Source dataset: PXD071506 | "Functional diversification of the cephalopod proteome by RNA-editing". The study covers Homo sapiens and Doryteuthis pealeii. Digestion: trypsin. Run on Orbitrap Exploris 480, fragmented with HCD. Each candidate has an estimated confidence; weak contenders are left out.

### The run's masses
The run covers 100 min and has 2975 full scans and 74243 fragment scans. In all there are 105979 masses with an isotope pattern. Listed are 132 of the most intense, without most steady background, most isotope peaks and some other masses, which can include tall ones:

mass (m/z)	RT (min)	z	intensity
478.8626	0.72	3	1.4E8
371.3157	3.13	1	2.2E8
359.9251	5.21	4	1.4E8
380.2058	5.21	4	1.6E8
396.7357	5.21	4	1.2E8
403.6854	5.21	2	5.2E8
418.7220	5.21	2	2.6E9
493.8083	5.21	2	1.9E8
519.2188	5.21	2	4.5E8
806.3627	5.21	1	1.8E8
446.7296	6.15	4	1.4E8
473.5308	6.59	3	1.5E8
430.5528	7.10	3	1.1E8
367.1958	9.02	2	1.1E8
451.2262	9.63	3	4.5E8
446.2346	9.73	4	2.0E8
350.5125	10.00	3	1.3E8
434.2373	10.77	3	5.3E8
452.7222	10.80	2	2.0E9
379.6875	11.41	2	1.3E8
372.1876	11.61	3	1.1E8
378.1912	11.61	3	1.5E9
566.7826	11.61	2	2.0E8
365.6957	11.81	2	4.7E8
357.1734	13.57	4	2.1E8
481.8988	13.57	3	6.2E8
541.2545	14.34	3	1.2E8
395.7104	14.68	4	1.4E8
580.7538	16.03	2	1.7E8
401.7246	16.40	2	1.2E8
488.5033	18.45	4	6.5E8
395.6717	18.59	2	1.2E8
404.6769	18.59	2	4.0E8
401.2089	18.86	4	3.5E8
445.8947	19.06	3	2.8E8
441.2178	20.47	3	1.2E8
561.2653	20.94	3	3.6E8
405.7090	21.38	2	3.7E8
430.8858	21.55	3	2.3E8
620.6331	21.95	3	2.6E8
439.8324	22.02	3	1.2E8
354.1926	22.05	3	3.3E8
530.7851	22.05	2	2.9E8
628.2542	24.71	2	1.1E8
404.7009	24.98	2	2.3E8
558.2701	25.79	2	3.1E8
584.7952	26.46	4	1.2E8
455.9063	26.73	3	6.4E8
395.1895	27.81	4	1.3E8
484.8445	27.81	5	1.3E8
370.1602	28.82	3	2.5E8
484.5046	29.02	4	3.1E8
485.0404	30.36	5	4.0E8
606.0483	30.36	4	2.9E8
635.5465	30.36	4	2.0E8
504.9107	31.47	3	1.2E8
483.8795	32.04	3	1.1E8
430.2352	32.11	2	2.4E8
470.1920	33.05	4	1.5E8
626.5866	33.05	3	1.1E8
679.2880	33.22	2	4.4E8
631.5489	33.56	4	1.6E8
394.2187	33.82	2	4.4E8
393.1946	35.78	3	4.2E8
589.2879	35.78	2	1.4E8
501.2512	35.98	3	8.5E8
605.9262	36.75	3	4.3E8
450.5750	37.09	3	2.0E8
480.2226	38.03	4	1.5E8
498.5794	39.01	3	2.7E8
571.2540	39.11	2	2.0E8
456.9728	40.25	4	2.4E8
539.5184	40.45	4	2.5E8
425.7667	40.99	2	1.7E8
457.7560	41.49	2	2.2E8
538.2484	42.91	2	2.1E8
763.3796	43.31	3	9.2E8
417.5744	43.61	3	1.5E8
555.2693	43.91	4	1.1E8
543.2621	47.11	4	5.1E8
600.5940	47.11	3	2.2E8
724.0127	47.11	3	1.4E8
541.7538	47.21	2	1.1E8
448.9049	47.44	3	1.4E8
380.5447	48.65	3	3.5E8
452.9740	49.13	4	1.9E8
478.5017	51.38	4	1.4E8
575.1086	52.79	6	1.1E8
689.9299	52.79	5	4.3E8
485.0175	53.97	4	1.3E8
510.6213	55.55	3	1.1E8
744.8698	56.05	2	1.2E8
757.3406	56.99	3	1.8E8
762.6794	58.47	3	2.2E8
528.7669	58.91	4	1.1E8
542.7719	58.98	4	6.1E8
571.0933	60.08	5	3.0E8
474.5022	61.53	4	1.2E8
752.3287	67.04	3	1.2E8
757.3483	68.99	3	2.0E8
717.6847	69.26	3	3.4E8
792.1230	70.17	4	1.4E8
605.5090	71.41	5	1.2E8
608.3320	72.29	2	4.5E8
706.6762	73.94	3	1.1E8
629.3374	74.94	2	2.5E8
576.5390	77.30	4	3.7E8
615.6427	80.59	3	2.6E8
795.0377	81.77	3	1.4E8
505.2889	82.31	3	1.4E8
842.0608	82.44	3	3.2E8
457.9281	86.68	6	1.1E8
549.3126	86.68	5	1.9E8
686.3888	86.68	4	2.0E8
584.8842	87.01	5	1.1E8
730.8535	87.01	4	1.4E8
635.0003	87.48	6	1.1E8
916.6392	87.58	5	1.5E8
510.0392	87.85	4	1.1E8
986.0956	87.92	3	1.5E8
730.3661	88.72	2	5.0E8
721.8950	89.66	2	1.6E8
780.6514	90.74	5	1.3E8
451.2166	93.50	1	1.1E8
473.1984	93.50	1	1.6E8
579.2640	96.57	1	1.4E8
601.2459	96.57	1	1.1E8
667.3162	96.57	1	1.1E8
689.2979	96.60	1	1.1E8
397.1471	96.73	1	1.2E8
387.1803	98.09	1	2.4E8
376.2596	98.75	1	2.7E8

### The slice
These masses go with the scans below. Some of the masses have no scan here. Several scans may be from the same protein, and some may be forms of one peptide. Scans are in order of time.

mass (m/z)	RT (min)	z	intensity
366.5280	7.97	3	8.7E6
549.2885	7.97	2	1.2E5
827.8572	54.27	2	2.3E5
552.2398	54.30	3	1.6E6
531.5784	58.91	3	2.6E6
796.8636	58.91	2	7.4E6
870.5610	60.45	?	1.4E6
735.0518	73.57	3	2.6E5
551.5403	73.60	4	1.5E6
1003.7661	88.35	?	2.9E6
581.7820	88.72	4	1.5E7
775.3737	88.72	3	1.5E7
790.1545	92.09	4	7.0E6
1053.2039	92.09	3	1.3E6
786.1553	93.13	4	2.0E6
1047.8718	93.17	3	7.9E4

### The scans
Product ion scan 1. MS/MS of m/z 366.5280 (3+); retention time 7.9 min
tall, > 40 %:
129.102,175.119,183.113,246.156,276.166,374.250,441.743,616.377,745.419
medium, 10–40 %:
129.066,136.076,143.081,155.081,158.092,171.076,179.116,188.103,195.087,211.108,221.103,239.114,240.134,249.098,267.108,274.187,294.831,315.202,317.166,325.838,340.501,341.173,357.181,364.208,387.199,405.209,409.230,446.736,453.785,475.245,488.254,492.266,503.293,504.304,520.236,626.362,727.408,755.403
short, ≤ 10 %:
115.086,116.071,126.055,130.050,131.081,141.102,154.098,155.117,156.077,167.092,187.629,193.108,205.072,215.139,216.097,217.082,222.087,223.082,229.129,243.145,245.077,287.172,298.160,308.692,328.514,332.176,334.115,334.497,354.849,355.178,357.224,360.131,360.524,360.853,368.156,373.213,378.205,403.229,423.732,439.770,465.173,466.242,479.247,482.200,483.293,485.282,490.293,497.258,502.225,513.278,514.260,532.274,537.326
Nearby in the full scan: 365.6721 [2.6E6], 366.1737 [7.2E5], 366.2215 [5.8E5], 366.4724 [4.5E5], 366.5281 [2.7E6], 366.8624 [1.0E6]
Annotated peaks: y1 +R at 175.119, y2 +A at 246.156, y3 +K at 374.250, y3^2 at 187.629, y4 +E at 503.293, y5 +L at 616.377, y5^2 at 308.692, y6 +E at 745.419, y6^2 at 373.213, y7^2 +H at 441.743, y7^3 at 294.831, y8^2 +T at 492.266, y8^3 at 328.514, b2 +NT at 216.097, b4 +HE at 482.200, y1-17 at 158.092, y2-17 at 229.129, y3-17 at 357.224, y3-17^2 at 179.116, y4-18 at 485.282, y4-18^2 at 243.145, y6-18 at 727.408, y6-18^2 at 364.208, b4-17 at 465.173, a2 at 188.103, prec-18^3 at 360.524, prec-17^3 at 360.853, int(THE) at 368.156
ID: NTHELEKAR, 99%
Protein: Myosin heavy chain isoform C (MYH, G4V4Y8, Doryteuthis pealeii)

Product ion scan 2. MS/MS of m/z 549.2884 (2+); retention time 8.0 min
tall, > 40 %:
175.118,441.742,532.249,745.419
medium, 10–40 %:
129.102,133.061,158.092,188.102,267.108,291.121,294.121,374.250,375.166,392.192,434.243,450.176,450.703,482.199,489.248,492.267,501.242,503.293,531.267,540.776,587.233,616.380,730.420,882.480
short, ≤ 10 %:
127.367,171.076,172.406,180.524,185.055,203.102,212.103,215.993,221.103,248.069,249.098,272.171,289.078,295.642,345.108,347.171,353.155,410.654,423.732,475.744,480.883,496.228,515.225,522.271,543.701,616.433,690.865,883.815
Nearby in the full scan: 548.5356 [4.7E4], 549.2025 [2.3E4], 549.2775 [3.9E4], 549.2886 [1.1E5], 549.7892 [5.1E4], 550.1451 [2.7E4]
Same neutral mass as scan 1, in a different charge state and at about the same time. The peaks in common include that scan's b4, y1, y3, y4, y5, y6, y7^2 and y8^2.
Annotated peaks: y1 +R at 175.118, y3 +KA at 374.250, y4 +E at 503.293, y5 +L at 616.380, y6 +E at 745.419, y7 +H at 882.480, y7^2 at 441.742, y8^2 +T at 492.267, b3 +NTH at 353.155, b4 +E at 482.199, y1-17 at 158.092, a2 at 188.102, prec-17^2 at 540.776, int(HE-18) at 249.098, int(HE) at 267.108
ID: NTHELEKAR, 99%
Protein: Myosin heavy chain isoform C (MYH, G4V4Y8, Doryteuthis pealeii)

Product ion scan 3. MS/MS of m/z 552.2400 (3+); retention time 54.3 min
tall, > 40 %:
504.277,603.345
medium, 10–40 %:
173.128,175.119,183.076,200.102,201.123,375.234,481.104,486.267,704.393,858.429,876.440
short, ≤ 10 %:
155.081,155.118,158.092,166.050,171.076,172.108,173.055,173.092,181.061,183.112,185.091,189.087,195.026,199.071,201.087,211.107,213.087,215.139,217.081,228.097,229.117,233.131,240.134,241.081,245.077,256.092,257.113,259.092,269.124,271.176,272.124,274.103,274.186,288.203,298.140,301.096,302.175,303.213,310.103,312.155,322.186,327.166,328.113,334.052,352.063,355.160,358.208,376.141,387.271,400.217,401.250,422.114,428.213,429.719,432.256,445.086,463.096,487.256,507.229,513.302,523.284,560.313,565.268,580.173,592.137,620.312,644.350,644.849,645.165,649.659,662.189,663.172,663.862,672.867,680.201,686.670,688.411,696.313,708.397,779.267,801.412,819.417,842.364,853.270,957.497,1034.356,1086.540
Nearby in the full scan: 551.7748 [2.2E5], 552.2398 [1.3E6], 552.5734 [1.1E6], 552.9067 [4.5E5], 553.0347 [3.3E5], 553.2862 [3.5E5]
Annotated peaks: y1 +R at 175.119, y2 +L at 288.203, y3 +S at 375.234, y4 +E at 504.277, y5 +V at 603.345, y5^2 at 302.175, y6 +T at 704.393, y7 +D at 819.417, y8 +G at 876.440, b2 +AQ at 200.102, b3 +C[+119.0041] at 422.114, b5 +EE at 680.201, b6 +V at 779.267, y1-17 at 158.092, y2-17 at 271.176, y3-17 at 358.208, y4-18 at 486.267, y7-18 at 801.412, y8-18 at 858.429, y8-18^2 at 429.719, y9-18 at 957.497, y10-18 at 1086.540, b2-17 at 183.076, b5-18 at 662.189, b5-17 at 663.172, b9-18 at 1034.356, a2 at 172.108, int(GD) at 173.055, int(TV-28) at 173.128, int(TV-18) at 183.112, int(DT-28) at 189.087, int(DT-18) at 199.071, int(TV) at 201.123, int(EV-18) at 211.107, int(DT) at 217.081, int(EV) at 229.117, int(EE-18) at 241.081, int(GDT-18) at 256.092, int(EE) at 259.092, int(VGD) at 272.124, int(GDT) at 274.103, int(C[+119.0041]E-18) at 334.052, int(C[+119.0041]E) at 352.063, int(C[+119.0041]EE-18) at 463.096, int(C[+119.0041]EE) at 481.104, int(C[+119.0041]EEV) at 580.173
ID: AQC[+119.0041]EEVGDTVESLR, 90%
Protein: Myosin heavy chain isoform C (MYH, G4V4Y8, Doryteuthis pealeii)

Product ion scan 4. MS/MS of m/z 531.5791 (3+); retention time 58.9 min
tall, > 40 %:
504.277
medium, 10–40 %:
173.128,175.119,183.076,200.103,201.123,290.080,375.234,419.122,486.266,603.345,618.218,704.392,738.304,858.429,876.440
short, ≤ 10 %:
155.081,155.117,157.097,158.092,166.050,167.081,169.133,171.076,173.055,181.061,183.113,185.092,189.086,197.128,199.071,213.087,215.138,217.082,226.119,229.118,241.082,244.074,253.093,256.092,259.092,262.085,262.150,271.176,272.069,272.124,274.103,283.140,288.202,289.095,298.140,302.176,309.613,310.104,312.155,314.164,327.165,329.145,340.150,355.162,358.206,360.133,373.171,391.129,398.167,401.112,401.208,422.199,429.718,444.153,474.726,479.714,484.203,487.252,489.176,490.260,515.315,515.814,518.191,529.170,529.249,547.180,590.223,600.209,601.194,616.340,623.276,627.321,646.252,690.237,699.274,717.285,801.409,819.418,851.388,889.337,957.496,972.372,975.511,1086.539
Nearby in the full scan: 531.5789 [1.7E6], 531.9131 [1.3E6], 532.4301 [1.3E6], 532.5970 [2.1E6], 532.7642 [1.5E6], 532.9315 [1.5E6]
Relative to scan 3, this peptide measures about 61.98 Da lighter. Shared peaks include that scan's y2, y3, y4, y5, y5^2, y6, y7 and y8. Shifted by that mass: that scan's b3 to 360.133, b5 to 618.218, b6 to 717.285.
Annotated peaks: y1 +R at 175.119, y2 +L at 288.202, y3 +S at 375.234, y4 +E at 504.277, y5 +V at 603.345, y5^2 at 302.176, y6 +T at 704.392, y7 +D at 819.418, y8 +G at 876.440, y9 +V at 975.511, b2 +AQ at 200.103, b3 +C[+57.0215] at 360.133, b4 +E at 489.176, b5 +E at 618.218, b6 +V at 717.285, b8 +GD at 889.337, y1-17 at 158.092, y2-17 at 271.176, y3-17 at 358.206, y4-18 at 486.266, y4-17 at 487.252, y7-18 at 801.409, y7-18^2 at 401.208, y8-18 at 858.429, y8-18^2 at 429.718, y9-18 at 957.496, y10-18 at 1086.539, b2-17 at 183.076, b5-18 at 600.209, b5-17 at 601.194, b6-18 at 699.274, b9-18 at 972.372, a5 at 590.223, int(VG) at 157.097, int(GD) at 173.055, int(TV-28) at 173.128, int(TV-18) at 183.113, int(DT-28) at 189.086, int(DT-18) at 199.071, int(TV) at 201.123, int(DT) at 217.082, int(EV) at 229.118, int(EE-18) at 241.082, int(GDT-18) at 256.092, int(EE) at 259.092, int(C[+57.0215]E-28) at 262.085, int(C[+57.0215]E-18) at 272.069, int(VGD) at 272.124, int(GDT) at 274.103, int(QC[+57.0215]) at 289.095, int(C[+57.0215]E) at 290.080, int(VGDT) at 373.171, int(C[+57.0215]EE-18) at 401.112, int(C[+57.0215]EE) at 419.122, int(C[+57.0215]EEV) at 518.191, int(QC[+57.0215]EE) at 547.180
ID: AQC[+57.0215]EEVGDTVESLR, 99%
Protein: Myosin heavy chain isoform C (MYH, G4V4Y8, Doryteuthis pealeii)

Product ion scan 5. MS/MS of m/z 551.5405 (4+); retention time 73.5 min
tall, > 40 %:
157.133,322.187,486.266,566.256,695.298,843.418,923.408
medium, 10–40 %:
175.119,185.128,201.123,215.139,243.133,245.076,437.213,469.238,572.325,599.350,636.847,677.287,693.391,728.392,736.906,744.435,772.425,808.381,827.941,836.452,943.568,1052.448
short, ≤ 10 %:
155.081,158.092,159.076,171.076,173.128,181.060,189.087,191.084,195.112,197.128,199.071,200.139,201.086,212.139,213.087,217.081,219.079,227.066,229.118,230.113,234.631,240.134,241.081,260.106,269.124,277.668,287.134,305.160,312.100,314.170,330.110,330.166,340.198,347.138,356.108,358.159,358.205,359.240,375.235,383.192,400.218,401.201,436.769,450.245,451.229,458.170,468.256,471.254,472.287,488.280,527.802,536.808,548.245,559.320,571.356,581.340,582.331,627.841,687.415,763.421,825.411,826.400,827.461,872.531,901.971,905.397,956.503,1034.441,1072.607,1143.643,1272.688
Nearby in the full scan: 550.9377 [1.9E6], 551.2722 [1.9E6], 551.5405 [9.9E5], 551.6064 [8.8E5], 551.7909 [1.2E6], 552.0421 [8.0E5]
Annotated peaks: y1 +R at 175.119, y3 +AL at 359.240, y4 +E at 488.280, y5 +A at 559.320, y6 +K at 687.415, y7 +G at 744.435, y8 +K at 872.531, y8^2 at 436.769, y9 +A at 943.568, y9^2 at 472.287, y10 +E at 1072.607, y10^2 at 536.808, y10^3 at 358.205, y11 +A at 1143.643, y11^2 at 572.325, y12 +E at 1272.688, y12^2 at 636.847, y13^2 +L at 693.391, y14^2 +S at 736.906, y15^2 +A at 772.425, y16^2 +Q at 836.452, y17^2 +M at 901.971, b2 +AI at 185.128, b3 +E at 314.170, b4 +S at 401.201, y1-17 at 158.092, y4-17 at 471.254, y10-18^2 at 527.802, y12-18^2 at 627.841, y14-17^2 at 728.392, y15-18^2 at 763.421, y16-17^2 at 827.941, b4-18 at 383.192, a2 at 157.133, int(QAS-18) at 269.124, int(QAS) at 287.134, int(IES) at 330.166, int(SMQ) at 347.138, int(QASL) at 400.218
ID: AIESMQASLEAEAKGKAEALR, 99%
Protein: Myosin heavy chain isoform C (MYH, G4V4Y8, Doryteuthis pealeii)

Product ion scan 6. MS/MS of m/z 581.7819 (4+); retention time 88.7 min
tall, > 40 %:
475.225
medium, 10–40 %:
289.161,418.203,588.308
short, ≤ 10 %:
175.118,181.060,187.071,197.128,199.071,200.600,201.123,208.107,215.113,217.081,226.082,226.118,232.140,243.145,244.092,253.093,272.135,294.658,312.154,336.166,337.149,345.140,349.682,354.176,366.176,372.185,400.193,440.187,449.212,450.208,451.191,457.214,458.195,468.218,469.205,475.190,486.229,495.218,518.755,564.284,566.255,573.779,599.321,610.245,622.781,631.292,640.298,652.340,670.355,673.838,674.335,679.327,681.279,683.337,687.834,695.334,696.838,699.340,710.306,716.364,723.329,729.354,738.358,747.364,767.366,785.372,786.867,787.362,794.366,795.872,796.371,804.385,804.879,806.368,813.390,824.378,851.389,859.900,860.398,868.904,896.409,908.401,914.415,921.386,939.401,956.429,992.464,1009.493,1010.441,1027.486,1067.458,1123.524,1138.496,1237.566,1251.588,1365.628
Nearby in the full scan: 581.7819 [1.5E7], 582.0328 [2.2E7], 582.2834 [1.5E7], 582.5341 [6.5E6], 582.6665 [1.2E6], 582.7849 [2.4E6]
Annotated peaks: y1 +R at 175.118, y2 +G at 232.140, y3 +G at 289.161, y4 +E at 418.203, y5 +G at 475.225, y6 +L at 588.308, y6^2 at 294.658, y7 +Q at 716.364, b2 +EN at 244.092, b3 +K at 372.185, b4 +N at 486.229, b6 +LA at 670.355, b7 +D at 785.372, b8 +E at 914.415, b11^2 +IHD at 640.298, b12^2 +L at 696.838, b13^2 +T at 747.364, b14^2 +D at 804.879, b15^2 +Q at 868.904, b18^3 +LGE at 679.327, y2-17 at 215.113, y3-17 at 272.135, y4-18 at 400.193, y4-18^2 at 200.600, y5-18 at 457.214, y5-17 at 458.195, y7-17 at 699.340, y7-18^2 at 349.682, y8-18 at 813.390, b2-18 at 226.082, b3-18 at 354.176, b4-18 at 468.218, b4-17 at 469.205, b6-18 at 652.340, b7-18 at 767.366, b8-18 at 896.409, b9-18 at 1009.493, b10-18^2 at 573.779, b11-18^2 at 631.292, b12-18^2 at 687.834, b13-18^2 at 738.358, b14-18^2 at 795.872, b15-18^2 at 859.900, b15-17^2 at 860.398, int(AD) at 187.071, int(TD-18) at 199.071, int(TD) at 217.081, int(NK) at 243.145, int(HD) at 253.093, int(TDQ) at 345.140, int(IHD) at 366.176, int(DEIH) at 495.218, b14-18^2 13C at 796.371
ID: ENKNLADEIHDLTDQLGEGGR, 99%
Protein: Myosin heavy chain isoform C (MYH, G4V4Y8, Doryteuthis pealeii)

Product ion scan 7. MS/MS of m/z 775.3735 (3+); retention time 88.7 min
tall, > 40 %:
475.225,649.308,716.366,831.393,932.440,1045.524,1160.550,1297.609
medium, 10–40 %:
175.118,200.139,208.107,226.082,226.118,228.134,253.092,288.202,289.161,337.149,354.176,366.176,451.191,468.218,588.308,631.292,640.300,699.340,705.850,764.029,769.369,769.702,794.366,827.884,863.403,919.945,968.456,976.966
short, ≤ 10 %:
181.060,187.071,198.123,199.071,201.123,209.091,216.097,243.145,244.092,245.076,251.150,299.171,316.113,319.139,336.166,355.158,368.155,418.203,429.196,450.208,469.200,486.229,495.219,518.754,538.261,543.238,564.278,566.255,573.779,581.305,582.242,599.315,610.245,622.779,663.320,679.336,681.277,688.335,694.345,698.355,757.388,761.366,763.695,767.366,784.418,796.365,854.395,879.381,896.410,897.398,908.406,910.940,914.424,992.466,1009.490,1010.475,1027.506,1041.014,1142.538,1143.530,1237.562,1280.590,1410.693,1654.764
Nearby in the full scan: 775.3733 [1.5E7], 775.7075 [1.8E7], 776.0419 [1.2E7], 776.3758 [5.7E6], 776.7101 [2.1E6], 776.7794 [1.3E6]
The same neutral mass as scan 6, at another charge and at about the same time. Recurring here: scan 6's b8, b11^2, y1, y3, y4, y5, y6 and y7.
Annotated peaks: y1 +R at 175.118, y3 +GG at 289.161, y4 +E at 418.203, y5 +G at 475.225, y6 +L at 588.308, y7 +Q at 716.366, y8 +D at 831.393, y9 +T at 932.440, y10 +L at 1045.524, y11 +D at 1160.550, y12 +H at 1297.609, y12^2 at 649.308, y13 +I at 1410.693, y13^2 at 705.850, y15 +DE at 1654.764, y15^2 at 827.884, y16^2 +A at 863.403, y17^2 +L at 919.945, y18^2 +N at 976.966, y19^2 +K at 1041.014, y19^3 at 694.345, b2 +EN at 244.092, b4 +KN at 486.229, b5 +L at 599.315, b8 +ADE at 914.424, b9 +I at 1027.506, b11^2 +HD at 640.300, y7-18 at 698.355, y7-17 at 699.340, y11-18 at 1142.538, y11-17 at 1143.530, y12-17 at 1280.590, y14-18^2 at 761.366, y16-18^2 at 854.395, y17-18^2 at 910.940, y18-17^2 at 968.456, b2-18 at 226.082, b3-18 at 354.176, b3-17 at 355.158, b4-18 at 468.218, b4-17 at 469.200, b5-18 at 581.305, b7-18 at 767.366, b8-18 at 896.410, b8-17 at 897.398, b9-18 at 1009.490, b9-17 at 1010.475, b10-18^2 at 573.779, b11-18^2 at 631.292, b14-17^2 at 796.365, a2 at 216.097, prec-18^3 at 769.369, prec-17^3 at 769.702, int(AD) at 187.071, int(NL-28) at 200.139, int(NL) at 228.134, int(NK) at 243.145, int(DE) at 245.076, int(IH) at 251.150, int(HD) at 253.092, int(NLA) at 299.171, int(ADE) at 316.113, int(IHD) at 366.176, int(LADE) at 429.196, int(DEIH) at 495.219
ID: ENKNLADEIHDLTDQLGEGGR, 99%
Protein: Myosin heavy chain isoform C (MYH, G4V4Y8, Doryteuthis pealeii)

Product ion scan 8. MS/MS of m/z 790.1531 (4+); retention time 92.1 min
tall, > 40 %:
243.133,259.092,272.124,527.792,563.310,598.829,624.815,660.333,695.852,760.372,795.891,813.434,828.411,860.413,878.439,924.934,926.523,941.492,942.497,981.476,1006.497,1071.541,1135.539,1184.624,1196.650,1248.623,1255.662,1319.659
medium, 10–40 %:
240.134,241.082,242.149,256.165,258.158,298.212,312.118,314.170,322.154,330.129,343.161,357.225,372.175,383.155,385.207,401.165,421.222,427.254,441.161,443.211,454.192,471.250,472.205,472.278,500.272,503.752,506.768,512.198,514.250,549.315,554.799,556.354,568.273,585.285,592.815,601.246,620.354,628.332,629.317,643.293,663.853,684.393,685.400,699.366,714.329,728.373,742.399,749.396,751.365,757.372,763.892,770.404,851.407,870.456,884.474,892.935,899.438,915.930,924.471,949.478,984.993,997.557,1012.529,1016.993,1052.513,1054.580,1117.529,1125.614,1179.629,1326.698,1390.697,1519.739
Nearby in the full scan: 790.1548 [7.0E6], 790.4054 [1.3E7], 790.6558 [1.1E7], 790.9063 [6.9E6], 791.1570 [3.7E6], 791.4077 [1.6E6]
Annotated peaks: y2 +M[+15.9949]R at 322.154, y3 +V at 421.222, y4 +K at 549.315, y5 +A at 620.354, y6 +E at 749.396, y7 +E at 878.439, y8 +Q at 1006.497, y8^2 at 503.752, y9 +E at 1135.539, y9^2 at 568.273, y10 +L at 1248.623, y10^2 at 624.815, y11 +A at 1319.659, y11^2 at 660.333, y12 +A at 1390.697, y12^2 at 695.852, y13 +E at 1519.739, y13^2 at 760.372, y14^2 +A at 795.891, y15^2 +E at 860.413, y16^2 +E at 924.934, y17^2 +L at 981.476, y18^2 +A at 1016.993, y19^2 +A at 1052.513, b3 +LAL at 298.212, b4 +E at 427.254, b6 +KE at 684.393, b7 +E at 813.434, b8 +L at 926.523, b9 +Q at 1054.580, b9^2 at 527.792, b10 +A at 1125.614, b10^2 at 563.310, b11 +A at 1196.650, b11^2 at 598.829, y2-64 at 258.158, y3-64 at 357.225, y5-64 at 556.354, y6-64 at 685.400, y8-64 at 942.497, y9-64 at 1071.541, y9-18 at 1117.529, y10-64 at 1184.624, y10-64^2 at 592.815, y11-64 at 1255.662, y11-64^2 at 628.332, y12-64 at 1326.698, y12-64^2 at 663.853, y13-64^2 at 728.373, y13-18^2 at 751.365, y14-64^2 at 763.892, y15-64^2 at 828.411, y15-18^2 at 851.407, y16-64^2 at 892.935, y16-18^2 at 915.930, y17-64^2 at 949.478, y18-64^2 at 984.993, b10-17^2 at 554.799, b11-17 at 1179.629, int(EE-18) at 241.082, int(LQ) at 242.149, int(LE) at 243.133, int(AAL) at 256.165, int(EE) at 259.092, int(AEA) at 272.124, int(EEA-18) at 312.118, int(ALE) at 314.170, int(EEA) at 330.129, int(AEAA) at 343.161, int(EEL) at 372.175, int(AALE) at 385.207, int(EAEA) at 401.165, int(ALEE) at 443.211, int(LEKE) at 500.272
ID: LALEKEELQAALEEAEAALEQEEAKVM[+15.9949]R, 99%
Protein: Myosin heavy chain isoform C (MYH, G4V4Y8, Doryteuthis pealeii)

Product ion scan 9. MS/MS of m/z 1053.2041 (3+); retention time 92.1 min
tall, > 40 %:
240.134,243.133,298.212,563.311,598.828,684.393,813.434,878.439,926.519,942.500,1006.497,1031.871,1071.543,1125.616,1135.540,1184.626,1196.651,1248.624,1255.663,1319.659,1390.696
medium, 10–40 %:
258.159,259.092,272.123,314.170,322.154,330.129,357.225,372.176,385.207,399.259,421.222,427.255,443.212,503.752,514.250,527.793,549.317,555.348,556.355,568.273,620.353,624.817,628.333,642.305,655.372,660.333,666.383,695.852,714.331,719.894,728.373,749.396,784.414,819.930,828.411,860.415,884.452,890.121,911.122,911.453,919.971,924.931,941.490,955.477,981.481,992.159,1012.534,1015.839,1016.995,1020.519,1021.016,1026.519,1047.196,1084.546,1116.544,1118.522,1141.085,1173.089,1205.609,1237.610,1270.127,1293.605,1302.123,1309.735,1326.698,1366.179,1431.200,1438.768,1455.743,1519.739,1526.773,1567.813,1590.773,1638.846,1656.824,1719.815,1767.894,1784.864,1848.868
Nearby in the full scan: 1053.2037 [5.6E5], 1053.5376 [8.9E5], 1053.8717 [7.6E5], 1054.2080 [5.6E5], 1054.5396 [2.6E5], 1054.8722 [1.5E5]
The same neutral mass as scan 8, in a different charge state and at about the same time. Shared peaks include that scan's y11^2, y12, y12^2, y13, y15^2, y16^2, y17^2 and y18^2.
Annotated peaks: y2 +M[+15.9949]R at 322.154, y3 +V at 421.222, y4 +K at 549.317, y5 +A at 620.353, y6 +E at 749.396, y7 +E at 878.439, y8 +Q at 1006.497, y8^2 at 503.752, y9 +E at 1135.540, y9^2 at 568.273, y10 +L at 1248.624, y10^2 at 624.817, y11 +A at 1319.659, y11^2 at 660.333, y12 +A at 1390.696, y12^2 at 695.852, y13 +E at 1519.739, y14 +A at 1590.773, y15 +E at 1719.815, y15^2 at 860.415, y16 +E at 1848.868, y16^2 at 924.931, y17^2 +L at 981.481, y18^2 +A at 1016.995, y20^2 +QA at 1116.544, y21^2 +L at 1173.089, y22^2 +E at 1237.610, y23^2 +E at 1302.123, y24^2 +K at 1366.179, b3 +LAL at 298.212, b4 +E at 427.255, b5 +K at 555.348, b6 +E at 684.393, b7 +E at 813.434, b8 +L at 926.519, b9^2 +Q at 527.793, b10 +A at 1125.616, b10^2 at 563.311, b11 +A at 1196.651, b11^2 at 598.828, b12 +L at 1309.735, b12^2 at 655.372, b13 +E at 1438.768, b13^2 at 719.894, b14 +E at 1567.813, b14^2 at 784.414, b15 +A at 1638.846, b15^2 at 819.930, b16 +E at 1767.894, b16^2 at 884.452, b17^2 +A at 919.971, y3-64 at 357.225, y5-64 at 556.355, y8-64 at 942.500, y9-64 at 1071.543, y9-17 at 1118.522, y10-64 at 1184.626, y11-64 at 1255.663, y11-64^2 at 628.333, y12-64 at 1326.698, y13-64 at 1455.743, y14-64 at 1526.773, y15-64^2 at 828.411, y16-64 at 1784.864, y20-64^2 at 1084.546, y21-64^2 at 1141.085, y22-64^2 at 1205.609, y23-64^2 at 1270.127, y23-17^2 at 1293.605, b6-18 at 666.383, b17-17^2 at 911.453, a4 at 399.259, prec-64^3 at 1031.871, prec-18^3 at 1047.196, int(LE) at 243.133, int(EE) at 259.092, int(AEA) at 272.123, int(ALE) at 314.170, int(EEA) at 330.129, int(EEL) at 372.176, int(AALE) at 385.207, int(ALEE) at 443.212
ID: LALEKEELQAALEEAEAALEQEEAKVM[+15.9949]R, 99%
Protein: Myosin heavy chain isoform C (MYH, G4V4Y8, Doryteuthis pealeii)

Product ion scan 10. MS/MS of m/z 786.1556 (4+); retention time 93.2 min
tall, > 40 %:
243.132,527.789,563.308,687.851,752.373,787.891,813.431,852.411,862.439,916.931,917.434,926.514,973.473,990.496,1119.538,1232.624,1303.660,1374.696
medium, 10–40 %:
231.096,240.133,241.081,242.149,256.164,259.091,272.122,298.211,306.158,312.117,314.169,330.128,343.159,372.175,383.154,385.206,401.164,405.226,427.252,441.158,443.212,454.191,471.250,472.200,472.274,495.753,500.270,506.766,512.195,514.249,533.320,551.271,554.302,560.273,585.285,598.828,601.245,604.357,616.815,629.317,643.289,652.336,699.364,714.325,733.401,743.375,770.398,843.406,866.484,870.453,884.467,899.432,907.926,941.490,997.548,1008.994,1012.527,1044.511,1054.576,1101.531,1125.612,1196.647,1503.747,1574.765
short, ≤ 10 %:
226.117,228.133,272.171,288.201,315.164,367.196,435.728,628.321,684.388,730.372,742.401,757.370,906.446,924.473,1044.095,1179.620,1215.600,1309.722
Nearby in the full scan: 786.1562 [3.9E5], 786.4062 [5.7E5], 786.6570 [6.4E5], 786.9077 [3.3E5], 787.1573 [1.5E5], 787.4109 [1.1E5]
Against scan 8, the neutral mass is about 15.99 Da lighter. Recurring here: that scan's b7, b8, b9, b9^2, b10, b10^2, b11 and b11^2. Shifted by that mass: scan 8's y2 to 306.158, y3 to 405.226, y4 to 533.320, y5 to 604.357, y6 to 733.401.
Annotated peaks: y2 +MR at 306.158, y3 +V at 405.226, y4 +K at 533.320, y5 +A at 604.357, y6 +E at 733.401, y7 +E at 862.439, y8 +Q at 990.496, y8^2 at 495.753, y9 +E at 1119.538, y9^2 at 560.273, y10 +L at 1232.624, y10^2 at 616.815, y11 +A at 1303.660, y11^2 at 652.336, y12 +A at 1374.696, y12^2 at 687.851, y13 +E at 1503.747, y13^2 at 752.373, y14 +A at 1574.765, y14^2 at 787.891, y15^2 +E at 852.411, y16^2 +E at 916.931, y17^2 +L at 973.473, y18^2 +A at 1008.994, y19^2 +A at 1044.511, b3 +LAL at 298.211, b4 +E at 427.252, b6 +KE at 684.388, b7 +E at 813.431, b8 +L at 926.514, b9 +Q at 1054.576, b9^2 at 527.789, b10 +A at 1125.612, b10^2 at 563.308, b11 +A at 1196.647, b11^2 at 598.828, b12 +L at 1309.722, y9-18 at 1101.531, y9-18^2 at 551.271, y10-17 at 1215.600, y13-18^2 at 743.375, y15-18^2 at 843.406, y16-18^2 at 907.926, b10-18^2 at 554.302, b11-17 at 1179.620, int(EE-28) at 231.096, int(EE-18) at 241.081, int(LQ) at 242.149, int(LE) at 243.132, int(AAL) at 256.164, int(EE) at 259.091, int(AEA) at 272.122, int(EEA-18) at 312.117, int(ALE) at 314.169, int(EEA) at 330.128, int(AEAA) at 343.159, int(EEL) at 372.175, int(AALE) at 385.206, int(EAEA) at 401.164, int(ALEE) at 443.212, int(LEKE) at 500.270, y16^2 13C at 917.434
ID: LALEKEELQAALEEAEAALEQEEAKVMR, 99%
Protein: Myosin heavy chain isoform C (MYH, G4V4Y8, Doryteuthis pealeii)

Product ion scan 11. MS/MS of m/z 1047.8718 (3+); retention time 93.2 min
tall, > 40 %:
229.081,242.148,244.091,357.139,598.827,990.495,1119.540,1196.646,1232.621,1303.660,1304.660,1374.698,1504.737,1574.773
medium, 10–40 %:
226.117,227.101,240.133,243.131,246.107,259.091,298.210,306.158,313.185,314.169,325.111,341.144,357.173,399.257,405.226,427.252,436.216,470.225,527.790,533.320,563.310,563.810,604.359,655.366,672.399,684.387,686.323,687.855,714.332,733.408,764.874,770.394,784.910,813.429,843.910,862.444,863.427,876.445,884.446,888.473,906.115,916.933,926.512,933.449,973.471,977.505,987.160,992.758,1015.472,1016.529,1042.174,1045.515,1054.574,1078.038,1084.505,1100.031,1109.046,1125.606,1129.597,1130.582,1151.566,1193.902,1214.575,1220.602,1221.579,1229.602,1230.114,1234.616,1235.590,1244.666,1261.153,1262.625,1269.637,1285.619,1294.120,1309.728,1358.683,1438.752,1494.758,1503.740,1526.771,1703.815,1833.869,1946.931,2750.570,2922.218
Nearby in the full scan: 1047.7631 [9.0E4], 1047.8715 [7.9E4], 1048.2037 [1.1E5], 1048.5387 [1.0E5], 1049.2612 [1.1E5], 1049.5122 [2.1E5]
The same neutral mass as scan 10, at another charge and at about the same time. Recurring here: scan 10's y10, y11, y12, y12^2, y13, y14, y16^2 and y17^2.
Annotated peaks: y2 +MR at 306.158, y3 +V at 405.226, y4 +K at 533.320, y5 +A at 604.359, y7 +EE at 862.444, y8 +Q at 990.495, y9 +E at 1119.540, y10 +L at 1232.621, y11 +A at 1303.660, y12 +A at 1374.698, y12^2 at 687.855, y13 +E at 1503.740, y14 +A at 1574.773, y15 +E at 1703.815, y16^2 +E at 916.933, y17^2 +L at 973.471, y22^2 at 1229.602, y23^2 +E at 1294.120, b3 +LAL at 298.210, b4 +E at 427.252, b6 +KE at 684.387, b7 +E at 813.429, b8 +L at 926.512, b9 +Q at 1054.574, b9^2 at 527.790, b10 +A at 1125.606, b10^2 at 563.310, b11 +A at 1196.646, b11^2 at 598.827, b12 +L at 1309.728, b12^2 at 655.366, b16^2 at 884.446, y20-17^2 at 1100.031, y22-18^2 at 1220.602, y23-17^2 at 1285.619, a4 at 399.257, int(LQ) at 242.148, int(LE) at 243.131, int(EE) at 259.091, int(LQA) at 313.185, int(ALE) at 314.169, b10^2 13C at 563.810, y22^2 13C at 1230.114, y11 13C at 1304.660, y13 13C at 1504.737
ID: LALEKEELQAALEEAEAALEQEEAKVMR, 99%
Protein: Myosin heavy chain isoform C (MYH, G4V4Y8, Doryteuthis pealeii)

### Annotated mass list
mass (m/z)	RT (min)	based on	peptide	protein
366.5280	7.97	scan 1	NTHELEKAR	MYH
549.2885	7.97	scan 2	NTHELEKAR	MYH
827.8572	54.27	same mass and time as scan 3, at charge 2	AQC[+119.0041]EEVGDTVESLR	MYH
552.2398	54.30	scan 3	AQC[+119.0041]EEVGDTVESLR	MYH
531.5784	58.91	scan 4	AQC[+57.0215]EEVGDTVESLR	MYH
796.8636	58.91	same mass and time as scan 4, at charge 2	AQC[+57.0215]EEVGDTVESLR	MYH
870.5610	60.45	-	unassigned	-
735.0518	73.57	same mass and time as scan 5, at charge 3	AIESMQASLEAEAKGKAEALR	MYH
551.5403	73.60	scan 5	AIESMQASLEAEAKGKAEALR	MYH
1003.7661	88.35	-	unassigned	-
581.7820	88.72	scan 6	ENKNLADEIHDLTDQLGEGGR	MYH
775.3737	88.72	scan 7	ENKNLADEIHDLTDQLGEGGR	MYH
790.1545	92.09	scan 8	LALEKEELQAALEEAEAALEQEEAKVM[+15.9949]R	MYH
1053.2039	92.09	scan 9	LALEKEELQAALEEAEAALEQEEAKVM[+15.9949]R	MYH
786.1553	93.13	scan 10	LALEKEELQAALEEAEAALEQEEAKVMR	MYH
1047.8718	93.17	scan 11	LALEKEELQAALEEAEAALEQEEAKVMR	MYH

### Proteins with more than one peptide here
- Scans 1, 2, 3, 4, 5, 6, 7, 8, 9, 10 and 11: 5 peptides of Myosin heavy chain isoform C (MYH, G4V4Y8, Doryteuthis pealeii). These scans cover residues 1486-1499, 1501-1530, 1533-1560 and 1593-1613 of its 1948 residues.